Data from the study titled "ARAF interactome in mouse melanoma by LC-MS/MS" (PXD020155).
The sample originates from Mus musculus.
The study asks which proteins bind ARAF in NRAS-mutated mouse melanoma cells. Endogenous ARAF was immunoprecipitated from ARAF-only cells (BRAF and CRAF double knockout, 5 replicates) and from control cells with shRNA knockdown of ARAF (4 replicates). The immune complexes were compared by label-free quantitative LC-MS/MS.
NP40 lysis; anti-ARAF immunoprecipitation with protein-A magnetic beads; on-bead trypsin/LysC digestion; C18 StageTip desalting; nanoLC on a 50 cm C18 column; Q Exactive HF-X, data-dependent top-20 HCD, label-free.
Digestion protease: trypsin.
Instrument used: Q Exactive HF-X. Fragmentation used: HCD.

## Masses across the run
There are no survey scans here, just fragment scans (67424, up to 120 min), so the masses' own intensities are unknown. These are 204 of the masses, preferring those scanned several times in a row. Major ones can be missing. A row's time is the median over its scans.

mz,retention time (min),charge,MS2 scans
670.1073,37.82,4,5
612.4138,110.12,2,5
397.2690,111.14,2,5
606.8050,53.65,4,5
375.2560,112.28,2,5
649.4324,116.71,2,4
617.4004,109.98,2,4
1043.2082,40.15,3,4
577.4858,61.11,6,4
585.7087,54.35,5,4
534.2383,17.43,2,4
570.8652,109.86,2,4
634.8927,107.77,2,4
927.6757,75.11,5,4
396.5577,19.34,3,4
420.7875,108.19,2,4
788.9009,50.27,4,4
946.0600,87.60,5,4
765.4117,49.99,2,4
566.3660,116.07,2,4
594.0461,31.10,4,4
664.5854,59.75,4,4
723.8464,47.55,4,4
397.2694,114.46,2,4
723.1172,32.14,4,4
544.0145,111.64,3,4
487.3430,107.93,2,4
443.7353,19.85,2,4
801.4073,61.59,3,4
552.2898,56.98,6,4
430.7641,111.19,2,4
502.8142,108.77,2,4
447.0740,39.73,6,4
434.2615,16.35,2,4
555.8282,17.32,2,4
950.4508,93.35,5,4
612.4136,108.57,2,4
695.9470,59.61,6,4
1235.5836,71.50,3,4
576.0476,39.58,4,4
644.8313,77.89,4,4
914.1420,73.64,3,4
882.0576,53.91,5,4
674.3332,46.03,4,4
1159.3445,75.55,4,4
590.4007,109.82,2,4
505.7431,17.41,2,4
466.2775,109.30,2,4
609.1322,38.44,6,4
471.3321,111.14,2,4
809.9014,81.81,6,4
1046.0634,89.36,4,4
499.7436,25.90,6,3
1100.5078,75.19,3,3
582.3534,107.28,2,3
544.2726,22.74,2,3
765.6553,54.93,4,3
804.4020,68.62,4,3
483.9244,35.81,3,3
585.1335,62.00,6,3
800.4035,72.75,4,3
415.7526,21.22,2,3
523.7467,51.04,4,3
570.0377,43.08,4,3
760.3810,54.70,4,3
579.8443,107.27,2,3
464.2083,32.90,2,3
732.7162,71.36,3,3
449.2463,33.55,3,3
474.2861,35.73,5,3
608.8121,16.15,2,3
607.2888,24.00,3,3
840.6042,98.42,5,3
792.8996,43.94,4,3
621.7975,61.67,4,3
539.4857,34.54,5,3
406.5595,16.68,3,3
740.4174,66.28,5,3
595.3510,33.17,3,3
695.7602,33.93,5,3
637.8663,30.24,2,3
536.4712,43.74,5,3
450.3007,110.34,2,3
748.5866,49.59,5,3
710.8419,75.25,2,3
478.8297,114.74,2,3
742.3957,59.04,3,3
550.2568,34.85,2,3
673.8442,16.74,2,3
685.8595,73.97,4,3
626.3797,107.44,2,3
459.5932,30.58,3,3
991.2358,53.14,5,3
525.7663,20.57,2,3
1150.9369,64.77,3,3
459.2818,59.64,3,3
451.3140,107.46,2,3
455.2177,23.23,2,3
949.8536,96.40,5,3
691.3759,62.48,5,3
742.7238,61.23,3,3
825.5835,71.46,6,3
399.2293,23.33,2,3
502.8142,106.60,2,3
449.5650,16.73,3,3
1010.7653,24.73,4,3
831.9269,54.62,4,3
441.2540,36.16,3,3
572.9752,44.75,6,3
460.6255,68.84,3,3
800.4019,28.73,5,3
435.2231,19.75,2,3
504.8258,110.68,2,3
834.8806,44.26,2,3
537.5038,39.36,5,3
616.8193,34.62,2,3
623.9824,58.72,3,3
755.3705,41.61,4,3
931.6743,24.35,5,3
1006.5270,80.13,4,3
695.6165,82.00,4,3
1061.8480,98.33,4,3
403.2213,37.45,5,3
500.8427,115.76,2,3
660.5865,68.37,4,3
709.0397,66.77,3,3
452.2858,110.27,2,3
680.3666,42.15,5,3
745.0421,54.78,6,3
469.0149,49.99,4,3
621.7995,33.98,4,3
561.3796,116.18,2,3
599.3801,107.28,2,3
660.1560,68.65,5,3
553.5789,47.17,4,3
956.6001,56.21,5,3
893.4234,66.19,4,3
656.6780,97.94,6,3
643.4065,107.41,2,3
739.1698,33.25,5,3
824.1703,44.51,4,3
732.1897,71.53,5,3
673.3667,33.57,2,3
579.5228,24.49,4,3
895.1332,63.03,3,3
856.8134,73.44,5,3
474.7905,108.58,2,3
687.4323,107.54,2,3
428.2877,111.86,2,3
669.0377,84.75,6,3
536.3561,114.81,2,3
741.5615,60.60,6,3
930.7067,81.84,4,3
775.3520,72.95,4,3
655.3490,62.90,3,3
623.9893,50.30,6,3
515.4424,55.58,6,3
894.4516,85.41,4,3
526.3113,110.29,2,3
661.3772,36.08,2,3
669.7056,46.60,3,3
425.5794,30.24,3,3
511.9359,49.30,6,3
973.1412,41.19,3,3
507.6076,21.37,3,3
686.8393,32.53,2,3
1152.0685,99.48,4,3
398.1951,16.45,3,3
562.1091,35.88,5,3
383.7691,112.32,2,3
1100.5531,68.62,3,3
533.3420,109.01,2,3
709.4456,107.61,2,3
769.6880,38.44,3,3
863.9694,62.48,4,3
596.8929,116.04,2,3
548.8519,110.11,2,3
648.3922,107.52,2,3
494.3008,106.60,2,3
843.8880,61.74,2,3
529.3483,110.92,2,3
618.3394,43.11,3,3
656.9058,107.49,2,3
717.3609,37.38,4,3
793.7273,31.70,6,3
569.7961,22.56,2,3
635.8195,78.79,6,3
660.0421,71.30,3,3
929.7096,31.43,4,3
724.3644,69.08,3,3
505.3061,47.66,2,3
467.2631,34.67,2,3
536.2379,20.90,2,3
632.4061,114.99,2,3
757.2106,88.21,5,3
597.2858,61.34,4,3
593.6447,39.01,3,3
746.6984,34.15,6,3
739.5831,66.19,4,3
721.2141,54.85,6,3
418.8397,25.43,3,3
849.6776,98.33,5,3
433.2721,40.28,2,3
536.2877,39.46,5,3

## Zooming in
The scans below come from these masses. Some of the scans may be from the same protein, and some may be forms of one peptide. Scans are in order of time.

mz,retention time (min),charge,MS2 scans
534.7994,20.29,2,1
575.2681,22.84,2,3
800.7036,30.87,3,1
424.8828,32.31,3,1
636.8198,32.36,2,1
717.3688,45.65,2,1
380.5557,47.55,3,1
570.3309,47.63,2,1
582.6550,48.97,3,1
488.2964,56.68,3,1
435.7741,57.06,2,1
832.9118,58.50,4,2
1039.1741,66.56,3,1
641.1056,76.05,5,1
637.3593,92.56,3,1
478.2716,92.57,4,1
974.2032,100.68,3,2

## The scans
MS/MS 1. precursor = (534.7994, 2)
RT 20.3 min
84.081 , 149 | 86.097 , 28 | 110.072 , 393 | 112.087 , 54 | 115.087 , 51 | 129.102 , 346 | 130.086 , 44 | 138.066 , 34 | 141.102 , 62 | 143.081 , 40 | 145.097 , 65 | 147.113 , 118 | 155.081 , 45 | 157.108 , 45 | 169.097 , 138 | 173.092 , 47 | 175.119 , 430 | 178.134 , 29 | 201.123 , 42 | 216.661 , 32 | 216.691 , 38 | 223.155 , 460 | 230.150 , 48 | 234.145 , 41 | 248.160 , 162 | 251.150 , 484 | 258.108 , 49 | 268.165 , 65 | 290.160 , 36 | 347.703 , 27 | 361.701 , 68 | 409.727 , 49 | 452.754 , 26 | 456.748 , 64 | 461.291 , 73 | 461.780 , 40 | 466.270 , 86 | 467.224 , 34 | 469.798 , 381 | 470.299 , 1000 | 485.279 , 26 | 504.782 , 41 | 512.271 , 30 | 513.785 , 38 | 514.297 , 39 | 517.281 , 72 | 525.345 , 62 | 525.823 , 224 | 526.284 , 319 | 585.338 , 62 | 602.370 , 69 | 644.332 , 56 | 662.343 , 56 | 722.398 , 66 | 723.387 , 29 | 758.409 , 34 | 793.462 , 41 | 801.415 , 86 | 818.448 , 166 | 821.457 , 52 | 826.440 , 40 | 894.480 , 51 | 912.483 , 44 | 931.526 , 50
Peak labels: 86.097 -> imm(L/I), 110.072 -> imm(H), 112.087 -> imm(R-17), 157.108 -> y1-18, 175.119 -> y1, 223.155 -> a2, 251.150 -> b2, 409.727 -> y7(2+), 466.270 -> y8(2+), 467.224 -> b4, 526.284 -> parent-17(2+), 602.370 -> y5, 801.415 -> y7-17, 818.448 -> y7, 894.480 -> b8, 931.526 -> y8
Best match: HLSEASIRR (near certain, 98%)
From: A-kinase anchoring protein 17A (Akap17a, A0AAA9WW07)

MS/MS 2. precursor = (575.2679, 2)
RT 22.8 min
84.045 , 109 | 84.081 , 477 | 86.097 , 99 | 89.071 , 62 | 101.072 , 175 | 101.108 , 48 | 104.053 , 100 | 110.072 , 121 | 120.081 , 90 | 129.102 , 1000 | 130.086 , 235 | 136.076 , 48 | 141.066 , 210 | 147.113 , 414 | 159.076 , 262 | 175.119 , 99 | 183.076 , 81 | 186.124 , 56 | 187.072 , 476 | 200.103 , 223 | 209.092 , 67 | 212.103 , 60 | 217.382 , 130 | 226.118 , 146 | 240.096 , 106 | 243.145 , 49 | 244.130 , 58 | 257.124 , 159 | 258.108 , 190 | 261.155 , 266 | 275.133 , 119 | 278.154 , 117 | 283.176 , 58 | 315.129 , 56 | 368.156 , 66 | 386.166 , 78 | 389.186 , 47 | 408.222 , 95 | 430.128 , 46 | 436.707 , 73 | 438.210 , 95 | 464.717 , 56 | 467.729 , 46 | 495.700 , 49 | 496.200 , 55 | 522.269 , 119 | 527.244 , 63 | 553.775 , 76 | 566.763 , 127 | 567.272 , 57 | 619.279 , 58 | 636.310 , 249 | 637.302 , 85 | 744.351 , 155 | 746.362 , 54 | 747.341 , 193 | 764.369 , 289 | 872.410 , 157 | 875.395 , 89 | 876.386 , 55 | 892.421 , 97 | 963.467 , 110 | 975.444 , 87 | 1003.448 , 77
Peak labels: 84.045 -> imm(Q-17), 84.081 -> imm(K-17), 101.072 -> imm(Q), 101.108 -> imm(K), 120.081 -> imm(F), 129.102 -> y1-18, 130.086 -> y1-17, 147.113 -> y1, 159.076 -> a2, 187.072 -> b2, 200.103 -> internal AQ, 240.096 -> b3-18, 243.145 -> y2-18, 244.130 -> y2-17, 257.124 -> internal QQ, 258.108 -> b3, 261.155 -> y2, 315.129 -> internal DAQ, 368.156 -> b4-18, 386.166 -> b4, 408.222 -> y3, 438.210 -> y7-17(2+), 522.269 -> y4, 619.279 -> y5-17, 636.310 -> y5, 747.341 -> y6-17, 764.369 -> y6, 875.395 -> y7-17, 892.421 -> y7, 963.467 -> y8
Best match: ADAQQNNFNK (likely, 75%)

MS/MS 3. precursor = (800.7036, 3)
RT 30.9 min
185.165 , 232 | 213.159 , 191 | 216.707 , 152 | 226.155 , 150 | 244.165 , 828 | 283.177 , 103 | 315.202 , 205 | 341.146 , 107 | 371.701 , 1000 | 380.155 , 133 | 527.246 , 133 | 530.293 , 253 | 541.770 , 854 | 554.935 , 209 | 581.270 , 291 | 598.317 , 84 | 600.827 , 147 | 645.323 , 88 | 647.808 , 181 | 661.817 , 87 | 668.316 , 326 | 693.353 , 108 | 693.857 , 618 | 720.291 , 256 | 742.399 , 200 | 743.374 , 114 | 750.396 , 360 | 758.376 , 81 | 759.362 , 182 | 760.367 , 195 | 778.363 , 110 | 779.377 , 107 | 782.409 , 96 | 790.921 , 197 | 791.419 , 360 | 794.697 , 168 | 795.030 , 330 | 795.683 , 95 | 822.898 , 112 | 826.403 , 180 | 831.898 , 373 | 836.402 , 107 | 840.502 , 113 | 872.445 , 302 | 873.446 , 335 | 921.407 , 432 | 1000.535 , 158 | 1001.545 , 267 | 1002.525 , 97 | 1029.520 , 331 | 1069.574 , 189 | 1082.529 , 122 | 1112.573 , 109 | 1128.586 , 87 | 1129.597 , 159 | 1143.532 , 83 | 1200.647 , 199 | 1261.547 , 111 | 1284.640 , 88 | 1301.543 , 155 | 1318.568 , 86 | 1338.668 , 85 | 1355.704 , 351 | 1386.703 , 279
Peak labels: 341.146 -> internal DPGA, 371.701 -> y7(2+), 380.155 -> b4-18, 541.770 -> y11(2+), 581.270 -> internal PRDPD, 647.808 -> y13(2+), 720.291 -> b8-18, 742.399 -> y7, 794.697 -> parent-18(3+), 795.030 -> parent-17(3+), 822.898 -> y16-18(2+), 831.898 -> y16(2+), 1082.529 -> y11, 1301.543 -> b13-17, 1318.568 -> b13
Best match: QPGDPGADPRDPDPGADPGDRAAR (toss-up, 60%)
From: A-kinase anchoring protein 17A (Akap17a, A0AAA9WW07), if the peptide is right

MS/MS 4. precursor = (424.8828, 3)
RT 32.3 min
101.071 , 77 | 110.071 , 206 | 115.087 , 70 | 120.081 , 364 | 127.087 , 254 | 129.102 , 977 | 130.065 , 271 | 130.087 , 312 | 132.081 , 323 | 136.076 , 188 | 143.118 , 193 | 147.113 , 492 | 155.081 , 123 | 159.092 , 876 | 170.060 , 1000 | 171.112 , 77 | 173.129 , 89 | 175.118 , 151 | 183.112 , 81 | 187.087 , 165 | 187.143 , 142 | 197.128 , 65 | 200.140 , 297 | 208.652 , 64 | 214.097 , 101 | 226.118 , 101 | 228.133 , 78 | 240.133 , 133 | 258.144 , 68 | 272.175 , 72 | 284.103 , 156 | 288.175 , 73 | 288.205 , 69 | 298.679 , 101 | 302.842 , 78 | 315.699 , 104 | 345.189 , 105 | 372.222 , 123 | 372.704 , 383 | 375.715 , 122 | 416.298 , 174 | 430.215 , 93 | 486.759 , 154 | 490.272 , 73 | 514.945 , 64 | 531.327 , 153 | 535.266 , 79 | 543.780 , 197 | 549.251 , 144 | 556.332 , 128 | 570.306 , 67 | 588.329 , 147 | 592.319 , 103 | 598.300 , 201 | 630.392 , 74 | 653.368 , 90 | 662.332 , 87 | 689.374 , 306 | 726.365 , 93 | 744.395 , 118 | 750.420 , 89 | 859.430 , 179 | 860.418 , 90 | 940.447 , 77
Peak labels: 101.071 -> imm(Q), 129.102 -> y1-18, 130.087 -> y1-17, 147.113 -> y1, 159.092 -> imm(W), 258.144 -> y2-17, 284.103 -> b2-17, 372.222 -> y3, 372.704 -> y6(2+), 430.215 -> y7(2+), 486.759 -> y8(2+), 535.266 -> y9-17(2+), 543.780 -> y9(2+), 744.395 -> y6, 859.430 -> y7
Best match: WNLDSREPQK (near certain, 99%)
From: Phostensin (Ppp1r18, Q8BQ30)

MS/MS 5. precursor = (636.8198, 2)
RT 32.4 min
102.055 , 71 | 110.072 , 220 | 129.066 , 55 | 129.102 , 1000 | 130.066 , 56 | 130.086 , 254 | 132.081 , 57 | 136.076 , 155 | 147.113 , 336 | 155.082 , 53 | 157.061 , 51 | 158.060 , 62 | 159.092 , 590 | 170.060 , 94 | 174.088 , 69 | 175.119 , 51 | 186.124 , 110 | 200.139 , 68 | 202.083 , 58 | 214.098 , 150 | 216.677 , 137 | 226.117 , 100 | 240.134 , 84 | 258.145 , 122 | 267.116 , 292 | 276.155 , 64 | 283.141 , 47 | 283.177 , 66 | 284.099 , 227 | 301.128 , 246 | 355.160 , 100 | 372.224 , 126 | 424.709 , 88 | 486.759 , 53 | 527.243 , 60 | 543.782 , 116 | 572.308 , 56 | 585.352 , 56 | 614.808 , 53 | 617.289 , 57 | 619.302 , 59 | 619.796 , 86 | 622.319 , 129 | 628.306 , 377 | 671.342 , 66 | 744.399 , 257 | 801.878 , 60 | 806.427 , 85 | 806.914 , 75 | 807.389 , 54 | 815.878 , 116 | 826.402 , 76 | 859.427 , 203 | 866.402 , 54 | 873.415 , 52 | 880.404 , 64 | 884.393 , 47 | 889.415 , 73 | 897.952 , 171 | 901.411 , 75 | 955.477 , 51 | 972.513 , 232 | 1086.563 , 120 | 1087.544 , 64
The same neutral mass as scan 4, at another charge and at about the same time. The peaks in common include scan 4's y1, y3, y6, y7, y8(2+) and y9(2+).
Peak labels: 102.055 -> imm(E), 129.102 -> y1-18, 130.086 -> y1-17, 147.113 -> y1, 159.092 -> imm(W), 226.117 -> internal PQ, 258.145 -> y2-17, 301.128 -> b2, 355.160 -> internal EPQ, 372.224 -> y3, 486.759 -> y8(2+), 543.782 -> y9(2+), 628.306 -> parent-17(2+), 744.399 -> y6, 859.427 -> y7, 884.393 -> b7-17, 901.411 -> b7, 955.477 -> y8-17, 972.513 -> y8, 1086.563 -> y9
Best match: WNLDSREPQK (near certain, 99%)
From: Phostensin (Ppp1r18, Q8BQ30)

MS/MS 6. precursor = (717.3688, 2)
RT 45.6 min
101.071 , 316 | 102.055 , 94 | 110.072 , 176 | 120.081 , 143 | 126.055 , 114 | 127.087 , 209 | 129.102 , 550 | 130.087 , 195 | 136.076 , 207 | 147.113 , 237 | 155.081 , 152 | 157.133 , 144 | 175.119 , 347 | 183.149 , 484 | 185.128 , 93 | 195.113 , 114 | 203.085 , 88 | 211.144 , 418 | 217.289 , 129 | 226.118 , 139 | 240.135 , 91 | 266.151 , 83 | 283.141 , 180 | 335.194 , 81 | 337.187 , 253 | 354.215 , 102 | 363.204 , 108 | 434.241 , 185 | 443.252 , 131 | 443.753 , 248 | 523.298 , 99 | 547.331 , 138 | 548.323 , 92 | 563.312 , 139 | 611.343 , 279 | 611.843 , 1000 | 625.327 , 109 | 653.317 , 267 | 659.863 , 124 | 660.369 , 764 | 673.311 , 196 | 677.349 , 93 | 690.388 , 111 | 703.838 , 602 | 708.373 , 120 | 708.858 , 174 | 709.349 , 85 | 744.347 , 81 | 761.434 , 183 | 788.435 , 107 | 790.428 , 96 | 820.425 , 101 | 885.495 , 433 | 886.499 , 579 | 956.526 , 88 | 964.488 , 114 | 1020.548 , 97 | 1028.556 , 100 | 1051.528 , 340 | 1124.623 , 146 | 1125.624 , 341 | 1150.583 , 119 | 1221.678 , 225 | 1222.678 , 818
Peak labels: 101.071 -> imm(Q), 127.087 -> a2, 129.102 -> y1-18, 130.087 -> y1-17, 147.113 -> y1, 155.081 -> b2, 283.141 -> b3, 335.194 -> y3, 563.312 -> y5, 677.349 -> y6, 790.428 -> y7, 964.488 -> y9, 1051.528 -> y10, 1150.583 -> y11
Best match: GPQVSSSLNLDTSK as its M+1 isotope (very likely, 90%)

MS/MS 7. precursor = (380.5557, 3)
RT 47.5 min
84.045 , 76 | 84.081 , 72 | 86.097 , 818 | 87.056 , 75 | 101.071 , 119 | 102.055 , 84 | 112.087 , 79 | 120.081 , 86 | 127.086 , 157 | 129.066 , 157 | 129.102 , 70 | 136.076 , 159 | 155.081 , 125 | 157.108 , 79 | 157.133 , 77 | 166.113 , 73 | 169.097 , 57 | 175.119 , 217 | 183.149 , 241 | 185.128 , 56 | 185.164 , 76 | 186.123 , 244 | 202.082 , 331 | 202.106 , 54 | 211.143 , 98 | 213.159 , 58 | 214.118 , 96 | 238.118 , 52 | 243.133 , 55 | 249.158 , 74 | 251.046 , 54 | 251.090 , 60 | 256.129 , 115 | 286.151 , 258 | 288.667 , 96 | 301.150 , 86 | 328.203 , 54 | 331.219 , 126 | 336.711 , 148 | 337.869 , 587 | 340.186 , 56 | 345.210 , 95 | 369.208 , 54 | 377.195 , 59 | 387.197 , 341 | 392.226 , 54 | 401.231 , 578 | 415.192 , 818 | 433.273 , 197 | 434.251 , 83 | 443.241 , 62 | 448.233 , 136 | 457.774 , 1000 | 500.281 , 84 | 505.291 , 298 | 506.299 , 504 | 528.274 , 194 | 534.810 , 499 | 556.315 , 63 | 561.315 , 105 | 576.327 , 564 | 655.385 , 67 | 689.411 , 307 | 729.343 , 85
Peak labels: 84.045 -> imm(E-18), 86.097 -> imm(L/I), 101.071 -> a2, 102.055 -> imm(E), 112.087 -> imm(R-17), 129.066 -> b2, 157.108 -> y1-18, 166.113 -> y2(2+), 175.119 -> y1, 331.219 -> y2, 336.711 -> y5(2+), 337.869 -> y8(3+), 340.186 -> internal PLE, 392.226 -> y6-18(2+), 401.231 -> y6(2+), 457.774 -> y7(2+), 506.299 -> y8(2+), 534.810 -> y9(2+), 556.315 -> y4-17, 655.385 -> y5-17
Best match: AGPLEVLERR (near certain, 99%)
From: Phostensin (Ppp1r18, Q8BQ30)
Further peaks fit a co-eluting peptide: REELSNVLAAMRK, charge 4, m/z 379.96; its peaks: 286.151 -> b2, 415.192 -> b3, 434.251 -> y3, 505.291 -> y4, 528.274 -> b4, 576.327 -> y5, 689.411 -> y6

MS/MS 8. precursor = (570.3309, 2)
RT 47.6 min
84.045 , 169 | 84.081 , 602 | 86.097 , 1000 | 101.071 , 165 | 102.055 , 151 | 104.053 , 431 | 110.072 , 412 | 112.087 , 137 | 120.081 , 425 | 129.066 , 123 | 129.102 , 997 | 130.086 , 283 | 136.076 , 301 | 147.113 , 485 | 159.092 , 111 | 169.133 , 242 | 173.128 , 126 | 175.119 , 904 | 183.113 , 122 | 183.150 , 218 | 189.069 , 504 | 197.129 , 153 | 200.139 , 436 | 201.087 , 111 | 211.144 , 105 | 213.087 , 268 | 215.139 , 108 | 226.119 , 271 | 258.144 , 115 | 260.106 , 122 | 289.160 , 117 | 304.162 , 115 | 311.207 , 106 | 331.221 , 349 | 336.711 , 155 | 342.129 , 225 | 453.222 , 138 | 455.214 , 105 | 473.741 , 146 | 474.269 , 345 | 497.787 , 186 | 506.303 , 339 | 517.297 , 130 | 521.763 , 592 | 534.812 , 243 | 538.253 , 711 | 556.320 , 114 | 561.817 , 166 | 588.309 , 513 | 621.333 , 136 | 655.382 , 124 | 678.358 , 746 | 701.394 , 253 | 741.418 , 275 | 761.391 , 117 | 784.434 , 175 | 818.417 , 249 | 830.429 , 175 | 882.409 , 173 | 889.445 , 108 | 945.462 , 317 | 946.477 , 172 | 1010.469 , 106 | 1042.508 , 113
Same neutral mass as scan 7, in a different charge state and at about the same time. Recurring here: that scan's b2, y1, y2, y5(2+), y8(2+) and y9(2+).
Peak labels: 84.045 -> imm(E-18), 86.097 -> imm(L/I), 101.071 -> a2, 102.055 -> imm(E), 112.087 -> imm(R-17), 129.066 -> b2, 175.119 -> y1, 226.119 -> b3, 331.221 -> y2, 336.711 -> y5(2+), 474.269 -> b9-18(2+), 497.787 -> y8-17(2+), 506.303 -> y8(2+), 534.812 -> y9(2+), 556.320 -> y4-17, 561.817 -> parent-17(2+), 655.382 -> y5-17, 784.434 -> y6-17
Best match: AGPLEVLERR (near certain, 99%)
From: Phostensin (Ppp1r18, Q8BQ30)
Further peaks fit a co-eluting peptide: MGAGM[Oxidation]GFGLER, charge 2, m/z 571.26; its peaks: 189.069 -> b2, 260.106 -> b3, 304.162 -> y2, 621.333 -> y5, 678.358 -> y6, 882.409 -> y8, 1010.469 -> y10

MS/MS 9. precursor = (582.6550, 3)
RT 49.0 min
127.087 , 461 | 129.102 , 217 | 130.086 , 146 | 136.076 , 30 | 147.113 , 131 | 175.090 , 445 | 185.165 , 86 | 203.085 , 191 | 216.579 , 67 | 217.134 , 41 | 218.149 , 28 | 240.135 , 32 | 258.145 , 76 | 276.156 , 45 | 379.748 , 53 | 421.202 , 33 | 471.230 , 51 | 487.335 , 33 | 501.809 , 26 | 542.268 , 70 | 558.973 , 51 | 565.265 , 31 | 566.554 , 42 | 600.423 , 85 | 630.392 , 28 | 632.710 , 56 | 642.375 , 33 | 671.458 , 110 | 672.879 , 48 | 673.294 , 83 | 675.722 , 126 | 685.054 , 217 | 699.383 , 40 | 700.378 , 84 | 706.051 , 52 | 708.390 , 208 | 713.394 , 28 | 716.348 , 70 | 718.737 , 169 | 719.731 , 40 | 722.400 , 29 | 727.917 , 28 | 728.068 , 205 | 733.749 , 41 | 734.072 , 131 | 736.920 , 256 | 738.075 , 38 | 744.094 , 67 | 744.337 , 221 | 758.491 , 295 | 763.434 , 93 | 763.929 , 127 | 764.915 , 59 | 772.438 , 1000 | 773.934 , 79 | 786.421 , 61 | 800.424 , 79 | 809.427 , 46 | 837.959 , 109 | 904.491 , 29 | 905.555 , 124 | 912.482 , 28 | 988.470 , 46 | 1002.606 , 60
Peak labels: 129.102 -> y1-18, 130.086 -> y1-17, 147.113 -> y1, 175.090 -> a2, 203.085 -> b2, 218.149 -> y2, 379.748 -> y7(2+), 421.202 -> b9(2+), 487.335 -> y4, 501.809 -> y9(2+), 558.973 -> y16(3+), 565.265 -> b12-17(2+), 600.423 -> y5, 671.458 -> y6, 716.348 -> a8, 727.917 -> y14-18(2+), 736.920 -> y14(2+), 744.337 -> b8, 758.491 -> y7, 763.434 -> y15-18(2+), 763.929 -> y15-17(2+), 764.915 -> b15(2+), 772.438 -> y15(2+), 800.424 -> b16(2+), 837.959 -> y16(2+), 905.555 -> y8, 988.470 -> b10, 1002.606 -> y9
Best match: AMAGARDAPFSALRIAK (near certain, 99%)
From: A-kinase anchoring protein 17A (Akap17a, A0AAA9WW07)

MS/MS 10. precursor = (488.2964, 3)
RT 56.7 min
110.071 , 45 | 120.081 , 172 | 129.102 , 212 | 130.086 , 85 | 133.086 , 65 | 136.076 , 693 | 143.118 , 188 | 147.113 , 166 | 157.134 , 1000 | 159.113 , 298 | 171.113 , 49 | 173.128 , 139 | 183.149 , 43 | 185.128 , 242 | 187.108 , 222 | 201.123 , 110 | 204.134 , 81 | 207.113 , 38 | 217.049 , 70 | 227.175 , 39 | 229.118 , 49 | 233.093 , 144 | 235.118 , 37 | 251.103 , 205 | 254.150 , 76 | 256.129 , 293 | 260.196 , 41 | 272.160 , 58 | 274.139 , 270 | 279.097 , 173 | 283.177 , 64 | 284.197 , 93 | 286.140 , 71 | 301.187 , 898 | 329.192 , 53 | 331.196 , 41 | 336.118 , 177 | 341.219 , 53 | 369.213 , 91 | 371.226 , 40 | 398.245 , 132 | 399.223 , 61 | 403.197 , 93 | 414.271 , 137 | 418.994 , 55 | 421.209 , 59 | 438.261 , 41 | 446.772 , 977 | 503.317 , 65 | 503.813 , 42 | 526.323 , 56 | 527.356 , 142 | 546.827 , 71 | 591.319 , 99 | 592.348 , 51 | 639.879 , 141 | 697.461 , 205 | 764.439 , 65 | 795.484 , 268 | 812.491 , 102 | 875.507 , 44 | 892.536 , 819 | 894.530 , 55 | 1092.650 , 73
Peak labels: 129.102 -> y1-18, 130.086 -> y1-17, 147.113 -> y1, 157.134 -> a2, 173.128 -> internal IS-28, 185.128 -> b2, 187.108 -> y2-17, 201.123 -> internal IS, 204.134 -> y2, 254.150 -> b3-18, 256.129 -> internal SVS-18, 272.160 -> b3, 274.139 -> internal SVS, 283.177 -> y3-18, 301.187 -> y3, 371.226 -> b4, 398.245 -> y7(2+), 438.261 -> y8-17(2+), 446.772 -> y8(2+), 503.317 -> y9(2+), 546.827 -> y10(2+), 639.879 -> y12(2+), 795.484 -> y7, 875.507 -> y8-17, 892.536 -> y8, 1092.650 -> y10
Best match: AISVSLPPLRQPGK (near certain, 99%)
From: A-kinase anchoring protein 17A (Akap17a, A0AAA9WW07)

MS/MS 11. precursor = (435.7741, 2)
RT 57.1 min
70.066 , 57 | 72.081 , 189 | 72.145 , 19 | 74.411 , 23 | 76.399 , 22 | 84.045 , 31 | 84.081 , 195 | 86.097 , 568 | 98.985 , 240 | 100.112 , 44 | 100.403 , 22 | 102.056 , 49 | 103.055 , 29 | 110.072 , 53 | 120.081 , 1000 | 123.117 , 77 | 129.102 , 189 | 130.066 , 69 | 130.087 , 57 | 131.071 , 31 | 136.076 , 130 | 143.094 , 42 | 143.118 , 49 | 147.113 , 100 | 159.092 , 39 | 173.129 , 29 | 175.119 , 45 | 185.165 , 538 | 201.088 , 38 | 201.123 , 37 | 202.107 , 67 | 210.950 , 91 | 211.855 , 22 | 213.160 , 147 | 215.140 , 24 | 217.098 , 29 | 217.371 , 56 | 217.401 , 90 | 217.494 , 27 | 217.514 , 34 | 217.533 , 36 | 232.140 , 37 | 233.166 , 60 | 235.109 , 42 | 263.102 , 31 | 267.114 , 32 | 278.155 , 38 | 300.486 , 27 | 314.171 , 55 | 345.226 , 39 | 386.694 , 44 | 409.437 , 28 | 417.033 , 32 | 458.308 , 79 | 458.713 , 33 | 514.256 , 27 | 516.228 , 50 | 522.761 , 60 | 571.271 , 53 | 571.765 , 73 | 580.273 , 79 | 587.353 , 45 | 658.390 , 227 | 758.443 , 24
Peak labels: 72.081 -> imm(V), 84.045 -> imm(E-18), 86.097 -> imm(L/I), 102.056 -> imm(E), 175.119 -> y1, 185.165 -> a2, 213.160 -> b2, 232.140 -> y2, 314.171 -> internal AEL, 345.226 -> y3, 458.308 -> y4, 587.353 -> y5, 658.390 -> y6
Best match: LVAELLGR (near certain, 99%)
From: A-kinase anchoring protein 17A (Akap17a, A0AAA9WW07)

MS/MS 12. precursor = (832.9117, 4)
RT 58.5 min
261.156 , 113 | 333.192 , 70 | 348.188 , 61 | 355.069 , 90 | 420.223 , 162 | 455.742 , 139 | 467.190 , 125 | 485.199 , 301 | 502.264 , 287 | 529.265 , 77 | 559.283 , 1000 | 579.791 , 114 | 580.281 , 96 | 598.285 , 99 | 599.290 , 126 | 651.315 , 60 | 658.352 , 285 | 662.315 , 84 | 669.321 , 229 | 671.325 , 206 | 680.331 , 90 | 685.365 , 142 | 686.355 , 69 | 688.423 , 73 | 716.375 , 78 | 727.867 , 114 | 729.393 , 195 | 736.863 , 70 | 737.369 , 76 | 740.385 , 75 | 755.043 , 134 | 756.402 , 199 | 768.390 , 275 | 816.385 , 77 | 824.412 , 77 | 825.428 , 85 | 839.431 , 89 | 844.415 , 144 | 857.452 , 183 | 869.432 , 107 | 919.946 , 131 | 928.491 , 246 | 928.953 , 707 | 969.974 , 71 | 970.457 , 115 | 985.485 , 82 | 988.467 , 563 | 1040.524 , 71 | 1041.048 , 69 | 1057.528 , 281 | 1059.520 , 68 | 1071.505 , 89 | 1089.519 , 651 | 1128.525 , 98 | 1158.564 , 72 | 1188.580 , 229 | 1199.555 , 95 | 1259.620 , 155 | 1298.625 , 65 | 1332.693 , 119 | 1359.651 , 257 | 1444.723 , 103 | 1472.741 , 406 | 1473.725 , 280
Peak labels: 261.156 -> y3, 348.188 -> y4, 420.223 -> b9-18(2+), 455.742 -> b10-18(2+), 485.199 -> internal PGAGSD, 502.264 -> y6, 529.265 -> b11(2+), 559.283 -> y7, 579.791 -> b12(2+), 599.290 -> b13-18(2+), 658.352 -> y8, 671.325 -> b15-18(2+), 680.331 -> b15(2+), 685.365 -> b7, 727.867 -> b16-18(2+), 729.393 -> y9, 736.863 -> b16(2+), 737.369 -> b16(2+) 13C, 756.402 -> b8, 816.385 -> y19(2+), 839.431 -> b9-18, 844.415 -> y10, 857.452 -> b9, 869.432 -> b20-17(2+), 919.946 -> y22-18(2+), 928.491 -> b10, 928.953 -> y22(2+), 969.974 -> b22-18(2+), 970.457 -> y12-18, 985.485 -> y23(2+), 988.467 -> y12, 1057.528 -> b11, 1071.505 -> y13-18, 1089.519 -> y13, 1158.564 -> b12, 1188.580 -> y14, 1259.620 -> y15, 1359.651 -> b15, 1472.741 -> b16
Best match: GRVTAAEATAETGSGLPGAGSDLAVTGSDAVGPGSGGK (near certain, 99%)
From: A-kinase anchoring protein 17A (Akap17a, A0AAA9WW07)

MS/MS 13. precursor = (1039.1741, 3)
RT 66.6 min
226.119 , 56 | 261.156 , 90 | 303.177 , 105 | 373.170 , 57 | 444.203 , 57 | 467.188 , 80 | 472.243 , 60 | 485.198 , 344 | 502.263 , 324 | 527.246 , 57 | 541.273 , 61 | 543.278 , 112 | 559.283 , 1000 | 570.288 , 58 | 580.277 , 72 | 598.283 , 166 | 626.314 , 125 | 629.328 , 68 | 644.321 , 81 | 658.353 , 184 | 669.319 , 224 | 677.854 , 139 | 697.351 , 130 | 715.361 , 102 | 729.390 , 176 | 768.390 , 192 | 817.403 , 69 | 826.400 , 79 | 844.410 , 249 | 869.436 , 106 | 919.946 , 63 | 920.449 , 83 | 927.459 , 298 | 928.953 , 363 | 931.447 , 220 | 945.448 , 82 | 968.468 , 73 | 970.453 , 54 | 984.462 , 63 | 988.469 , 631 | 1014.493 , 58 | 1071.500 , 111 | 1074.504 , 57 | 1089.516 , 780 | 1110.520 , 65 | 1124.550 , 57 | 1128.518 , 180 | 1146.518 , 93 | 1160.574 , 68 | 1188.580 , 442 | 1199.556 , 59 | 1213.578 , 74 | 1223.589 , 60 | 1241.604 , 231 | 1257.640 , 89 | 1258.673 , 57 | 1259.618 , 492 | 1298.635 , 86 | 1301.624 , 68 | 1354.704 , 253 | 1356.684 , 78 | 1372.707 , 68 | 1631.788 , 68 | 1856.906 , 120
Against scan 12, this peptide measures about 213.12 Da lighter. Recurring here: scan 12's y3, y6, y7, y8, y9, y12, y14 and y22(2+). Moved by the same mass: that scan's b7 to 472.243 (b5 here), b8 to 543.278 (b6 here), b9 to 644.321 (b7 here), b10 to 715.361 (b8 here), b11 to 844.410 (b9 here).
Peak labels: 226.119 -> internal PGA, 261.156 -> y3, 373.170 -> internal TAAE, 472.243 -> b5, 485.198 -> internal PGAGSD, 502.263 -> y6, 541.273 -> y7-18, 543.278 -> b6, 559.283 -> y7, 626.314 -> b7-18, 644.321 -> b7, 658.353 -> y8, 677.854 -> y16-18(2+), 697.351 -> b8-18, 715.361 -> b8, 729.390 -> y9, 826.400 -> b9-18, 844.410 -> b9, 919.946 -> y22-18(2+), 920.449 -> y22-17(2+), 928.953 -> y22(2+), 931.447 -> y11, 945.448 -> b10, 970.453 -> y12-18, 984.462 -> b11-18, 988.469 -> y12, 1071.500 -> b12-18, 1089.516 -> b12, 1128.518 -> b13-18, 1146.518 -> b13, 1188.580 -> y14, 1241.604 -> b14-18, 1259.618 -> b14, 1354.704 -> y16-18, 1356.684 -> b15, 1372.707 -> y16, 1631.788 -> y19, 1856.906 -> b21
Best match: VTAAEATAETGSGLPGAGSDLAVTGSDAVGPGSGGK (near certain, 99%)
From: A-kinase anchoring protein 17A (Akap17a, A0AAA9WW07)

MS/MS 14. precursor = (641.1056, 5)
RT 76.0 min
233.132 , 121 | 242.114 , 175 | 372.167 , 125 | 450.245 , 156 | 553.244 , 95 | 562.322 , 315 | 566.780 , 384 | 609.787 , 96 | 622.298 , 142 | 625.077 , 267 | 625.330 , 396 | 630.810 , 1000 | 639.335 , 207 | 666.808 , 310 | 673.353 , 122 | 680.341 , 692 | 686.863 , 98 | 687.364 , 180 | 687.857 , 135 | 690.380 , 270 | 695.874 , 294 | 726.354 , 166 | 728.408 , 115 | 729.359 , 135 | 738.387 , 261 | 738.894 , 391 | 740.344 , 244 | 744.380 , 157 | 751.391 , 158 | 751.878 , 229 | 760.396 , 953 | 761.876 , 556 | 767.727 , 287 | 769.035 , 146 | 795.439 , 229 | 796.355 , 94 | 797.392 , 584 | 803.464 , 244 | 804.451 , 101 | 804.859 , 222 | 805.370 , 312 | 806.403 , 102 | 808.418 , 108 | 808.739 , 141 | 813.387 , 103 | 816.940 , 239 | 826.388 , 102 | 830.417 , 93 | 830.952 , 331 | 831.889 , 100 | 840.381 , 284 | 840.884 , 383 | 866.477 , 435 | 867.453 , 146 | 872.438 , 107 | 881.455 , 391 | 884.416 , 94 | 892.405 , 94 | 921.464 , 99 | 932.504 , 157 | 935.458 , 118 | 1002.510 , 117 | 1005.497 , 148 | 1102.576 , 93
Peak labels: 372.167 -> b3, 450.245 -> y4, 553.244 -> b10(2+), 566.780 -> y9(2+), 609.787 -> b11(2+), 622.298 -> y10-17(2+), 630.810 -> y10(2+), 666.808 -> b12(2+), 680.341 -> y11(2+), 740.344 -> b13(2+), 761.876 -> y12(2+), 796.355 -> y7-17, 797.392 -> y13(2+), 804.859 -> b14(2+), 813.387 -> y7, 840.381 -> b15(2+), 840.884 -> b15(2+) 13C
Best match: SFHTFSFGGHLNFEAYVQYREYAGFAR (very likely, 90%)
From: A-kinase anchoring protein 17A (Akap17a, A0AAA9WW07)

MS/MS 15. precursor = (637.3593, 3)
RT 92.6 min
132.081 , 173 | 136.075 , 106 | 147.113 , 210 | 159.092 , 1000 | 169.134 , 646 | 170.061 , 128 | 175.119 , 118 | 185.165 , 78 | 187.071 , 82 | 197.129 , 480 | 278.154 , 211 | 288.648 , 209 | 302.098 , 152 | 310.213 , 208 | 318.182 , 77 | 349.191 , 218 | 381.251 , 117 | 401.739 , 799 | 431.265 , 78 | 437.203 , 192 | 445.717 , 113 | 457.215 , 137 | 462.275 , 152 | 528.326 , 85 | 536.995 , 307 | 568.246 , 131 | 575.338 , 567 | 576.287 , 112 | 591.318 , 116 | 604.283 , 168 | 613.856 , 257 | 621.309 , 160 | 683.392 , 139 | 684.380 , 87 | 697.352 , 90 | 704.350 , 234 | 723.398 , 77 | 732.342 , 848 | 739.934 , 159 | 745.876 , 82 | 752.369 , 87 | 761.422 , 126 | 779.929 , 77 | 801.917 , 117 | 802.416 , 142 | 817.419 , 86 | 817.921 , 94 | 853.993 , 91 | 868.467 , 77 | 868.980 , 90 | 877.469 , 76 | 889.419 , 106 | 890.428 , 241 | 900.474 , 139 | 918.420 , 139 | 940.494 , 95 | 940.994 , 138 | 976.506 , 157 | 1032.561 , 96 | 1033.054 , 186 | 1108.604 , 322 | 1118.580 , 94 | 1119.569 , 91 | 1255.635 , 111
Peak labels: 175.119 -> y1, 187.071 -> b2, 302.098 -> b3, 401.739 -> y7(2+), 536.995 -> y14(3+), 575.338 -> y15(3+), 613.856 -> y11(2+), 683.392 -> y12-17(2+), 739.934 -> y13-17(2+), 853.993 -> y15-17(2+), 900.474 -> y8-17, 1108.604 -> b10
Best match: ADDLLRPVLDMLRGVAR (very likely, 90%)
From: A-kinase anchoring protein 17A (Akap17a, A0AAA9WW07)
Further peaks fit a co-eluting peptide: GERNFQWPVLAFVIQHHDLEGLEIAMK, charge 5, m/z 636.33; its peaks: 147.113 -> y1, 278.154 -> y2, 349.191 -> y3, 457.215 -> b4, 462.275 -> y4, 591.318 -> y5, 604.283 -> b5, 732.342 -> b6, 761.422 -> y7, 918.420 -> b7, 1118.580 -> y10, 1255.635 -> y11

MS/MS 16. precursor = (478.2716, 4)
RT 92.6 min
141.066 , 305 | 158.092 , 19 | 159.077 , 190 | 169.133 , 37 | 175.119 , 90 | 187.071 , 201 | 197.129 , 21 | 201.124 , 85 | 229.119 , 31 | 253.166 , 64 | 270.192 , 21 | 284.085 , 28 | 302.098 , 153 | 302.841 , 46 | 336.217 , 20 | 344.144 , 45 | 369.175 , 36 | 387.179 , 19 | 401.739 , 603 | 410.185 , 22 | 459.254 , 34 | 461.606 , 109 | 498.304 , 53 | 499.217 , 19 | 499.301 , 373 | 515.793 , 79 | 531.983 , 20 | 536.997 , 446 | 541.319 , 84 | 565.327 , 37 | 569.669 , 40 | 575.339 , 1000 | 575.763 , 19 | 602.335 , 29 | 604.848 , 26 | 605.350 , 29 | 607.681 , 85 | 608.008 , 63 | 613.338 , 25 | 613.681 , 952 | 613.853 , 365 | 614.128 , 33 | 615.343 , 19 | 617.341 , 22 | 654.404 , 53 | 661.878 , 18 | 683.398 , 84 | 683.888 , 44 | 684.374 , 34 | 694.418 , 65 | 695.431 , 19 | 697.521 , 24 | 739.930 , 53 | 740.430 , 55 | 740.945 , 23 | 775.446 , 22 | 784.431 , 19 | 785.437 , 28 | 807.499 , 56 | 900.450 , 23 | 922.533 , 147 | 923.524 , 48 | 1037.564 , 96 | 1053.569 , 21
The same neutral mass as scan 15, in a different charge state and at about the same time. The peaks in common include that scan's b2, b3, y1, y7(2+), y11(2+), y14(3+) and y15(3+).
Peak labels: 158.092 -> y1-17, 159.077 -> a2, 169.133 -> internal PV-28, 175.119 -> y1, 187.071 -> b2, 197.129 -> internal PV, 201.124 -> internal DL-28, 229.119 -> internal DL, 270.192 -> internal LR, 284.085 -> b3-18, 302.098 -> b3, 336.217 -> y6(2+), 344.144 -> internal DDL, 401.739 -> y7(2+), 459.254 -> y8(2+), 461.606 -> y12(3+), 498.304 -> internal DLLR, 499.301 -> y13(3+), 515.793 -> y9(2+), 536.997 -> y14(3+), 541.319 -> y5-17, 565.327 -> y10(2+), 575.339 -> y15(3+), 604.848 -> y11-18(2+), 605.350 -> y11-18(2+) 13C, 613.681 -> y16(3+), 613.853 -> y11(2+), 654.404 -> y6-17, 683.398 -> y12-17(2+), 684.374 -> b6, 739.930 -> y13-17(2+), 740.430 -> y13-17(2+) 13C
Best match: ADDLLRPVLDMLRGVAR (near certain, 99%)
From: A-kinase anchoring protein 17A (Akap17a, A0AAA9WW07)

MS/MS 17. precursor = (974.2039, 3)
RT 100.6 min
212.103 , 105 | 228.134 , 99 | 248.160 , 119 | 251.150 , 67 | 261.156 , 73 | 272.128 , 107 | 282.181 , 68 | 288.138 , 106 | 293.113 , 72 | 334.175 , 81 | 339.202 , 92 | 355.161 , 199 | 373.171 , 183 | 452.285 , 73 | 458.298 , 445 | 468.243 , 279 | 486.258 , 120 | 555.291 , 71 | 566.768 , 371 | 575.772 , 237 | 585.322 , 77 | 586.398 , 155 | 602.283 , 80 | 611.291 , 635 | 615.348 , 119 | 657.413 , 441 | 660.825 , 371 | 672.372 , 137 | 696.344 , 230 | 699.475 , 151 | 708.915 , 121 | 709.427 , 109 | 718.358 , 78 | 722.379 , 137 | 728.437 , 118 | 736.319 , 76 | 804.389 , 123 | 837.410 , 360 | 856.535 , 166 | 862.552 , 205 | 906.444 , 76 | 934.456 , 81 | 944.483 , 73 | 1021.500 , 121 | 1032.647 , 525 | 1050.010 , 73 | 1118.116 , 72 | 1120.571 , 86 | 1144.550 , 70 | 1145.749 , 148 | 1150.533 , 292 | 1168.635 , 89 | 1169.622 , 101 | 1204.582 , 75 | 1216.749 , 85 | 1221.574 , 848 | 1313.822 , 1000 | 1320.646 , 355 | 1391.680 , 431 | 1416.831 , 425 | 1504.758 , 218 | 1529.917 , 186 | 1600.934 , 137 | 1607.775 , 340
Peak labels: 248.160 -> y2, 272.128 -> b3, 282.181 -> internal PAL, 288.138 -> internal ALC, 334.175 -> internal GLY, 339.202 -> internal PALG, 355.161 -> b4-18, 373.171 -> b4, 452.285 -> internal PALGL, 458.298 -> y4, 468.243 -> b5-18, 486.258 -> b5, 566.768 -> b11-18(2+), 575.772 -> b11(2+), 585.322 -> b6, 586.398 -> y5, 602.283 -> b12-18(2+), 611.291 -> b12(2+), 615.348 -> internal PALGLY, 657.413 -> y12(2+), 660.825 -> b13(2+), 696.344 -> b14(2+), 699.475 -> y6, 708.915 -> y13(2+), 722.379 -> b7, 804.389 -> b16(2+), 837.410 -> b8, 862.552 -> y7, 934.456 -> b9, 1021.500 -> b10, 1032.647 -> y9, 1150.533 -> b11, 1168.635 -> y22(2+), 1216.749 -> y11, 1221.574 -> b12, 1313.822 -> y12, 1320.646 -> b13, 1391.680 -> b14, 1416.831 -> y13, 1504.758 -> b15, 1529.917 -> y14, 1600.934 -> y15, 1607.775 -> b16
Best match: [Acetyl]-SAATIVHDPSEAVALCPALGLYLKPITK (near certain, 99%)
From: A-kinase anchoring protein 17A (Akap17a, A0AAA9WW07)

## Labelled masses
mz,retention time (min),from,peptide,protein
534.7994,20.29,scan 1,HLSEASIRR,Akap17a
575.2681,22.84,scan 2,ADAQQNNFNK (uncertain),-
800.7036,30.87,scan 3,QPGDPGADPRDPDPGADPGDRAAR (uncertain),"Akap17a, if the peptide is right"
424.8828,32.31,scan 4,WNLDSREPQK,Ppp1r18
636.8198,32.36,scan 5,WNLDSREPQK,Ppp1r18
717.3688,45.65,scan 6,GPQVSSSLNLDTSK as its M+1 isotope,-
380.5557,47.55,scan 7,AGPLEVLERR,Ppp1r18
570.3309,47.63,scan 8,AGPLEVLERR,Ppp1r18
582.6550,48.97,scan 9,AMAGARDAPFSALRIAK,Akap17a
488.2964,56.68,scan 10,AISVSLPPLRQPGK,Akap17a
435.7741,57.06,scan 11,LVAELLGR,Akap17a
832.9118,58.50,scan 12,GRVTAAEATAETGSGLPGAGSDLAVTGSDAVGPGSGGK,Akap17a
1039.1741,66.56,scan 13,VTAAEATAETGSGLPGAGSDLAVTGSDAVGPGSGGK,Akap17a
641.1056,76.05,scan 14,SFHTFSFGGHLNFEAYVQYREYAGFAR,Akap17a
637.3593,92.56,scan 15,ADDLLRPVLDMLRGVAR,Akap17a
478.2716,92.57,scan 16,ADDLLRPVLDMLRGVAR,Akap17a
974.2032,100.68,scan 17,[Acetyl]-SAATIVHDPSEAVALCPALGLYLKPITK,Akap17a

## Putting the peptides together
- Scans 1, 9, 10, 11, 12, 13, 14, 15, 16 and 17: 9 peptides of A-kinase anchoring protein 17A (Akap17a, A0AAA9WW07). These scans cover residues 2-29, 31-44, 57-73, 259-285, 318-326, 431-438 and 526-580 of its 717 residues. Scan 3 may belong here too.
- Scans 4, 5, 7 and 8: 2 peptides of Phostensin (Ppp1r18, Q8BQ30). These scans cover residues 115-124 and 241-250 of its 594 residues.